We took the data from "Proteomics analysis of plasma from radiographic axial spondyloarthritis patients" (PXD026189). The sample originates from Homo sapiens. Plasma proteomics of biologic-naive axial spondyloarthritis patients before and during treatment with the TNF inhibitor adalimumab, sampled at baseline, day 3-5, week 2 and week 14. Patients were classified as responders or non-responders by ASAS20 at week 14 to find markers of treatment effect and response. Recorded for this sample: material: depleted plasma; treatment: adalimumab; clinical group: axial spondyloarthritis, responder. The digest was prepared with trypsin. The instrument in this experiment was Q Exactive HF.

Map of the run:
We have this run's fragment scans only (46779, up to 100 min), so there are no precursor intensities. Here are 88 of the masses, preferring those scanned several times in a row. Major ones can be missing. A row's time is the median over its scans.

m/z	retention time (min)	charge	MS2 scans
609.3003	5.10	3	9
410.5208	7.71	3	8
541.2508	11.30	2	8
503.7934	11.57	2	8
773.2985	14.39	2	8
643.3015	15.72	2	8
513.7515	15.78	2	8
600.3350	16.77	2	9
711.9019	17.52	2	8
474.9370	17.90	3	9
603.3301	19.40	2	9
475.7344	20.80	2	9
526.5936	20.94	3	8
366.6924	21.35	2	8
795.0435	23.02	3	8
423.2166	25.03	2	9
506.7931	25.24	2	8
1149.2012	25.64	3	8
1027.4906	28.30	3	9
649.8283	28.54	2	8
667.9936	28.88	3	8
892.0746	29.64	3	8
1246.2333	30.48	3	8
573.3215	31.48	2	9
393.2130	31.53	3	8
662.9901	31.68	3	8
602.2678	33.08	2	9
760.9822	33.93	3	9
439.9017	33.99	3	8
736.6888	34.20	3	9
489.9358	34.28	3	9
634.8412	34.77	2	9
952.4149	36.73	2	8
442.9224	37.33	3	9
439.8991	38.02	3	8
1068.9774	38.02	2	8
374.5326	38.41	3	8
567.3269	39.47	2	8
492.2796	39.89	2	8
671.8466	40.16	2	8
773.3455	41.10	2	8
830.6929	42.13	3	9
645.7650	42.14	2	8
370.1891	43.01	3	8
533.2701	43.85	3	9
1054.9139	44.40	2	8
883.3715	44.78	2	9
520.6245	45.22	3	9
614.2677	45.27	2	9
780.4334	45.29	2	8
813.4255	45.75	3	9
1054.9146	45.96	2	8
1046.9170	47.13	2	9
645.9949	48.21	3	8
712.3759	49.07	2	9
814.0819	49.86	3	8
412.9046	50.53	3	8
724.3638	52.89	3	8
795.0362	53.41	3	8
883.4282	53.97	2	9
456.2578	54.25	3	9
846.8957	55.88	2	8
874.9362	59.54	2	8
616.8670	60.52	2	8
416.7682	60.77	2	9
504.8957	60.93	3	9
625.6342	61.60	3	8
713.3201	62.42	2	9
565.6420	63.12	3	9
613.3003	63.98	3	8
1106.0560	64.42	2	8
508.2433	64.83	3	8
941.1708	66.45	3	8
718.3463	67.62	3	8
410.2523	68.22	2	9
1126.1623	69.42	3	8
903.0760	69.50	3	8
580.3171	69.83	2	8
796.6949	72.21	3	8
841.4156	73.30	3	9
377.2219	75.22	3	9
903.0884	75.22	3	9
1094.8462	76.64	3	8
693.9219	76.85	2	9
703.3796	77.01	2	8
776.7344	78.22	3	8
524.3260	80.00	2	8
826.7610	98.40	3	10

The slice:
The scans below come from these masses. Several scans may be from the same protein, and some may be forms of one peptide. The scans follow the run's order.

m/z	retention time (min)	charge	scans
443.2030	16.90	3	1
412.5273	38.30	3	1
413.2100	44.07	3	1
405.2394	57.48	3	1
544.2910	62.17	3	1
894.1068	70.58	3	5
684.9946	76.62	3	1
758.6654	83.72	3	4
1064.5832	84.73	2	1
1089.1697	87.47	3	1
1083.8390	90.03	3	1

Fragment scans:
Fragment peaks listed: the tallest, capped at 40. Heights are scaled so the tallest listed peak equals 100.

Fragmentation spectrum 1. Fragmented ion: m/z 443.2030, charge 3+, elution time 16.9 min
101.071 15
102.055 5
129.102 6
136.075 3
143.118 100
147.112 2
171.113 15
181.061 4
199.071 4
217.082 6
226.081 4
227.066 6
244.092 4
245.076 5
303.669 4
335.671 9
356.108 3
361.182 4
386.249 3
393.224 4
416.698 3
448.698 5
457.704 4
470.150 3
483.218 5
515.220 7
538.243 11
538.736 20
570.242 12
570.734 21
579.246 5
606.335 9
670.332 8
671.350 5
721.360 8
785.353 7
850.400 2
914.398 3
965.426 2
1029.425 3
Peptide call: GLQDEDGYRM(+15.99)K (prob. 99%)
Peak labels: 147.11 -> y1 | 670.33 -> y5 | 335.67 -> y5^2 | 785.35 -> y6 | 914.40 -> y7 | 457.70 -> y7^2 | 1029.43 -> y8 | 515.22 -> y8^2 | 579.25 -> y9^2 | 171.11 -> b2 | 129.10 -> y1-18 | 386.25 -> y3-64 | 606.34 -> y5-64 | 303.67 -> y5-64^2 | 721.36 -> y6-64 | 850.40 -> y7-64 | 448.70 -> y7-18^2 | 965.43 -> y8-64 | 483.22 -> y8-64^2 | 570.24 -> y9-18^2 | 570.73 -> y9-17^2 | 143.12 -> a2 | 217.08 -> int DE-28 | 227.07 -> int DE-18 | 244.09 -> int QD | 245.08 -> int DE | 101.07 -> immonium Q | 102.06 -> immonium E | 136.08 -> immonium Y

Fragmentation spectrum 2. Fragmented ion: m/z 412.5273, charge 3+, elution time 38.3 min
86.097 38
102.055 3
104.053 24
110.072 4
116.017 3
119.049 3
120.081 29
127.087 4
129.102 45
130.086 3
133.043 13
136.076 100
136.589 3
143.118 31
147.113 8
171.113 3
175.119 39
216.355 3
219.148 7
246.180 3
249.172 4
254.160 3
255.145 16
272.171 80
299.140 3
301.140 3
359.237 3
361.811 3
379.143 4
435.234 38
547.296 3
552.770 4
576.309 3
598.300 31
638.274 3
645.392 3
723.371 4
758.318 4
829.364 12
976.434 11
Peptide call: MKFAC(+57.02)YYPR (prob. 99%)
Peak labels: 175.12 -> y1 | 272.17 -> y2 | 136.59 -> y2^2 | 435.23 -> y3 | 598.30 -> y4 | 829.36 -> y6 | 976.43 -> y7 | 552.77 -> y8^2 | 638.27 -> b5 | 254.16 -> y2-18 | 255.15 -> y2-17 | 379.14 -> int FAC(+57.02) | 104.05 -> immonium M | 120.08 -> immonium F | 133.04 -> immonium C(cam) | 136.08 -> immonium Y

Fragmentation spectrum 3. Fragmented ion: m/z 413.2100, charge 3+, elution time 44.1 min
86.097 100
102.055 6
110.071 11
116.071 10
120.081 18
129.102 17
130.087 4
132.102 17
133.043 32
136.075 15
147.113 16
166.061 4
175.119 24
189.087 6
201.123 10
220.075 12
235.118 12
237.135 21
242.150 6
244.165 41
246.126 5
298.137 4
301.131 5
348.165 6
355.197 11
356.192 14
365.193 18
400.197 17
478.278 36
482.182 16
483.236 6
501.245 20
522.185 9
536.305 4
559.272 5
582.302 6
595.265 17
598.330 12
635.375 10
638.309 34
Peptide call: VHYTVC(+57.02)IW(+3.99)R (prob. 90%)
Peak labels: 175.12 -> y1 | 365.19 -> y2 | 478.28 -> y3 | 638.31 -> y4 | 237.14 -> b2 | 400.20 -> b3 | 501.25 -> b4 | 348.17 -> y2-17 | 483.24 -> b4-18 | 582.30 -> b5-18 | 201.12 -> int TV | 301.13 -> int HY | 86.10 -> immonium L/I | 110.07 -> immonium H | 133.04 -> immonium C(cam) | 136.08 -> immonium Y

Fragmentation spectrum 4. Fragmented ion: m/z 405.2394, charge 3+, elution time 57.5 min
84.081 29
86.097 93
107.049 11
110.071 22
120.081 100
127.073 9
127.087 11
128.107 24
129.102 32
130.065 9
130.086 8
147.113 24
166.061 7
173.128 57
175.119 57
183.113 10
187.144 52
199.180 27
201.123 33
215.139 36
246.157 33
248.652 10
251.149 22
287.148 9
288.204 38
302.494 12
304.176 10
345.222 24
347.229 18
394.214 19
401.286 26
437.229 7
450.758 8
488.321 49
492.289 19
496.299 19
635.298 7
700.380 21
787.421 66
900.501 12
Peptide call: VTLLSGFHALR (prob. 99%)
Peak labels: 175.12 -> y1 | 288.20 -> y2 | 496.30 -> y4 | 248.65 -> y4^2 | 700.38 -> y6 | 787.42 -> y7 | 394.21 -> y7^2 | 900.50 -> y8 | 450.76 -> y8^2 | 201.12 -> b2 | 183.11 -> b2-18 | 173.13 -> a2 | 187.14 -> int TL-28 | 215.14 -> int TL | 86.10 -> immonium L/I | 110.07 -> immonium H | 120.08 -> immonium F

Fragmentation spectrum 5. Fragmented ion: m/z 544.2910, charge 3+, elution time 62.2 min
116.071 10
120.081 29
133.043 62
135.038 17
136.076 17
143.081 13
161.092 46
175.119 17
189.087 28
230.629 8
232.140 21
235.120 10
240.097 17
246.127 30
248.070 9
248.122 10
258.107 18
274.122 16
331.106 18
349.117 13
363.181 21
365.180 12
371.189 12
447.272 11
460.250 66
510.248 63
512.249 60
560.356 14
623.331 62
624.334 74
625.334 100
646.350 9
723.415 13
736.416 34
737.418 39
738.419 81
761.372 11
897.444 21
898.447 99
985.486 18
Peptide call: PHVLLYFDSVPTSR (prob. 99%)
Peak labels: 175.12 -> y1 | 460.25 -> y4 | 230.63 -> y4^2 | 646.35 -> y6 | 761.37 -> y7 | 235.12 -> b2 | 447.27 -> b4 | 560.36 -> b5 | 723.42 -> b6 | 120.08 -> immonium F | 136.08 -> immonium Y

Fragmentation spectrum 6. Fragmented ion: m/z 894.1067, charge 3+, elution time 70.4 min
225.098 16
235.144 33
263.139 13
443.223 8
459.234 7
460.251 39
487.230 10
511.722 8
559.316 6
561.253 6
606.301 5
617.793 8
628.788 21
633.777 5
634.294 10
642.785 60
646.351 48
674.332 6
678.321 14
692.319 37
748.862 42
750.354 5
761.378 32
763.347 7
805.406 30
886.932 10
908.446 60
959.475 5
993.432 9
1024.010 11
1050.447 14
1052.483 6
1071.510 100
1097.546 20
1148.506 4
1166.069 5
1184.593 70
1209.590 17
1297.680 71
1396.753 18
Compared with scan 5, this peptide measures about 1049.45 Da heavier. Recurring here: scan 5's y4, y6 and y7.
Peptide call: YVSHFETEGPHVLLYFDSVPTSR (prob. 99%)
Peak labels: 460.25 -> y4 | 559.32 -> y5 | 646.35 -> y6 | 761.38 -> y7 | 908.45 -> y8 | 1071.51 -> y9 | 1184.59 -> y10 | 1297.68 -> y11 | 1396.75 -> y12 | 1024.01 -> y18^2 | 1097.55 -> y19^2 | 1166.07 -> y20^2 | 1209.59 -> y21^2 | 263.14 -> b2 | 487.23 -> b4 | 634.29 -> b5 | 763.35 -> b6 | 993.43 -> b8 | 1050.45 -> b9 | 642.79 -> b11^2 | 692.32 -> b12^2 | 748.86 -> b13^2 | 805.41 -> b14^2 | 886.93 -> b15^2 | 443.22 -> y4-17 | 633.78 -> b11-18^2 | 235.14 -> a2 | 459.23 -> a4 | 606.30 -> a5 | 225.10 -> int SH

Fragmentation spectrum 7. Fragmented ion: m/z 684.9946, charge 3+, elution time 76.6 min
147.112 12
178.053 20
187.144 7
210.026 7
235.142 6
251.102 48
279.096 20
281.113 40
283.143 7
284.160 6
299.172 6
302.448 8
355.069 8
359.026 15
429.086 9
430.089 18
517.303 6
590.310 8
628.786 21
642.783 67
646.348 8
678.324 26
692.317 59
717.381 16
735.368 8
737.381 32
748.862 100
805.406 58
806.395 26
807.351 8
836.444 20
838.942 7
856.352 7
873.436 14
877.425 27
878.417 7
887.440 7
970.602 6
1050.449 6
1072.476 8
Compared with scan 6, this peptide measures about 627.34 Da lighter. Shared peaks include scan 6's b9, b11^2, b12^2, b13^2 and b14^2. Moved by the same mass: that scan's y8 to 281.11 (y2 here).
Peptide call: YVSHFETEGPHVLLYFD (prob. 90%)
Peak labels: 281.11 -> y2 | 1050.45 -> b9 | 642.78 -> b11^2 | 692.32 -> b12^2 | 748.86 -> b13^2 | 805.41 -> b14^2 | 235.14 -> a2

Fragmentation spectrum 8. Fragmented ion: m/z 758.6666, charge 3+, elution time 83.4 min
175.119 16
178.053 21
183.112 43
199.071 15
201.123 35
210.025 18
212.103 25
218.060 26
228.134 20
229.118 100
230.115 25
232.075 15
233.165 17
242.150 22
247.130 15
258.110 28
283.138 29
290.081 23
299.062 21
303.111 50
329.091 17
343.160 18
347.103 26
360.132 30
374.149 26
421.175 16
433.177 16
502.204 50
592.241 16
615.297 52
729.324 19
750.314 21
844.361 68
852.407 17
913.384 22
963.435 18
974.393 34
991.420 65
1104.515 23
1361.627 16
Peptide call: AAC(+57.02)AQLNDFLQEYGTQGC(+57.02)Q(+0.98)V (prob. 70%); alternatively AAC(+57.02)AQLNDFLQEYGTQ(+0.98)GC(+57.02)QV (prob. 30%)
Positional isomers that this scan does not fully resolve.
Peak labels for the leading candidate: 247.13 -> y2 | 592.24 -> y5 | 750.31 -> y7 | 913.38 -> y8 | 303.11 -> b3 | 374.15 -> b4 | 502.20 -> b5 | 615.30 -> b6 | 729.32 -> b7 | 844.36 -> b8 | 991.42 -> b9 | 1104.52 -> b10 | 1361.63 -> b12 | 229.12 -> y2-18 | 974.39 -> b9-17 | 963.44 -> a9 | 212.10 -> int TQ-18 | 218.06 -> int GC(+57.02) | 228.13 -> int LN | 230.12 -> int TQ | 232.08 -> int AC(+57.02) | 242.15 -> int QL | 258.11 -> int QE | 290.08 -> int C(+57.02)Q(+0.98) | 343.16 -> int LND | 347.10 -> int GC(+57.02)Q(+0.98) | 360.13 -> int C(+57.02)AQ | 421.18 -> int QEY

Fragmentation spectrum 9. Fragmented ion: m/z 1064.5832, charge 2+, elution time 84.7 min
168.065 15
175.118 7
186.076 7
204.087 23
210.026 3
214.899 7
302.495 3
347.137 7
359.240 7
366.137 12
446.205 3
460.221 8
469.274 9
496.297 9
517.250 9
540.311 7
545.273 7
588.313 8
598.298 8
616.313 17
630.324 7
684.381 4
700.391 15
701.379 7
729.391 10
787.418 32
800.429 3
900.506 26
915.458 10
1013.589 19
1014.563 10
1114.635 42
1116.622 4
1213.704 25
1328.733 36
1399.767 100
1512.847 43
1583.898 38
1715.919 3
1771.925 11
Compared with scan 4, the neutral mass is about 914.46 Da heavier. The peaks in common include that scan's y1, y4, y6, y7 and y8.
Peptide call: VGLSGMAIADVTLLSGFHALR (prob. 99%)
Peak labels: 175.12 -> y1 | 359.24 -> y3 | 496.30 -> y4 | 700.39 -> y6 | 787.42 -> y7 | 900.51 -> y8 | 1013.59 -> y9 | 1114.64 -> y10 | 1213.70 -> y11 | 1328.73 -> y12 | 1399.77 -> y13 | 1512.85 -> y14 | 1583.90 -> y15 | 1771.93 -> y17 | 545.27 -> b6 | 616.31 -> b7 | 729.39 -> b8 | 800.43 -> b9 | 915.46 -> b10 | 598.30 -> b7-18 | 588.31 -> a7 | 347.14 -> int SGMA

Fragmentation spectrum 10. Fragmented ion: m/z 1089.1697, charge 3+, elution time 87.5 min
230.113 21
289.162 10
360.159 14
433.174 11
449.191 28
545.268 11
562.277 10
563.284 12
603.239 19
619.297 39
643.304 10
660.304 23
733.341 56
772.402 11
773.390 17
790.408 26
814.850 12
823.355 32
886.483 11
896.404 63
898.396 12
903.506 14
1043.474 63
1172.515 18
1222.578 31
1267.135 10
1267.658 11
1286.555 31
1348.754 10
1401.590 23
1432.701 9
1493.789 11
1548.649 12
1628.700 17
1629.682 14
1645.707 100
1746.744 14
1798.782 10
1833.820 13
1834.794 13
Peptide call: TAGYGINILGM(+15.99)DPLSTPFDNEFYNGLC(+57.02)NR (prob. 99%)
Peak labels: 289.16 -> y2 | 449.19 -> y3 | 562.28 -> y4 | 619.30 -> y5 | 733.34 -> y6 | 896.40 -> y7 | 1043.47 -> y8 | 1172.52 -> y9 | 1286.56 -> y10 | 1401.59 -> y11 | 1548.65 -> y12 | 1645.71 -> y13 | 823.36 -> y13^2 | 1746.74 -> y14 | 230.11 -> b3 | 563.28 -> b6 | 790.41 -> b8 | 1222.58 -> b12 | 1432.70 -> b14 | 814.85 -> y13-17^2 | 545.27 -> b6-18 | 660.30 -> b7-17 | 772.40 -> b8-18 | 773.39 -> b8-17 | 433.17 -> int LGM(+15.99)D | 603.24 -> int PFDNE

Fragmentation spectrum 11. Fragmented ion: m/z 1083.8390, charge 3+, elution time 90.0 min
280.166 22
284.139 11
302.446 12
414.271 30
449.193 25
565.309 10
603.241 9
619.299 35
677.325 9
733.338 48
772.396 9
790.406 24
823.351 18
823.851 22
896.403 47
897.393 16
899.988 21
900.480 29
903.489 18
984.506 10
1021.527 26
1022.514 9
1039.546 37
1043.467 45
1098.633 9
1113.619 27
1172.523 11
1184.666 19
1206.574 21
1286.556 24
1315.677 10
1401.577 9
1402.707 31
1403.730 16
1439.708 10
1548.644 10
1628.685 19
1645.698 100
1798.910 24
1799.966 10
Relative to scan 10, this peptide measures about 15.99 Da lighter. Shared peaks include scan 10's y7, y8, y9, y10, y11, y12, y13 and y13^2. Moved by the same mass: that scan's b12 to 1206.57.
Peptide call: TAGYGINILGMDPLSTPFDNEFYNGLC(+57.02)NR (prob. 99%)
Peak labels: 449.19 -> y3 | 619.30 -> y5 | 733.34 -> y6 | 896.40 -> y7 | 1043.47 -> y8 | 1172.52 -> y9 | 1286.56 -> y10 | 1401.58 -> y11 | 1548.64 -> y12 | 1645.70 -> y13 | 823.35 -> y13^2 | 677.33 -> b7 | 790.41 -> b8 | 903.49 -> b9 | 1206.57 -> b12 | 1628.69 -> y13-17 | 772.40 -> b8-18 | 603.24 -> int PFDNE | 823.85 -> y13^2 isotope

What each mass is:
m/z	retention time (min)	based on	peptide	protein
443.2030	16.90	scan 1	GLQDEDGYRM(+15.99)K	C4A (or a close relative)
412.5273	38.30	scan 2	MKFAC(+57.02)YYPR	C4A (or a close relative)
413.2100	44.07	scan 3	VHYTVC(+57.02)IW(+3.99)R	C4A (or a close relative)
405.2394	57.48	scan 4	VTLLSGFHALR	C4A (or a close relative)
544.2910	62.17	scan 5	PHVLLYFDSVPTSR	C4A (or a close relative)
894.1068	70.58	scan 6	YVSHFETEGPHVLLYFDSVPTSR	C4A (or a close relative)
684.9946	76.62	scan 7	YVSHFETEGPHVLLYFD	C4A (or a close relative)
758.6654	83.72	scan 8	AAC(+57.02)AQLNDFLQEYGTQGC(+57.02)Q(+0.98)V (site uncertain)	C4A (or a close relative)
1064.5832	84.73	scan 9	VGLSGMAIADVTLLSGFHALR	C4A (or a close relative)
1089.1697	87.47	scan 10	TAGYGINILGM(+15.99)DPLSTPFDNEFYNGLC(+57.02)NR	C9
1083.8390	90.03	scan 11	TAGYGINILGMDPLSTPFDNEFYNGLC(+57.02)NR	C9

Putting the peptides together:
- Scans 1, 2, 3, 4, 5, 6, 7, 8 and 9: 9 peptides of Complement C4-A (C4A, P0C0L4). These scans cover residues 1466-1474, 1478-1498, 1511-1533, 1605-1622 and 1725-1744 of its 1744 residues. Each could also come from a close relative.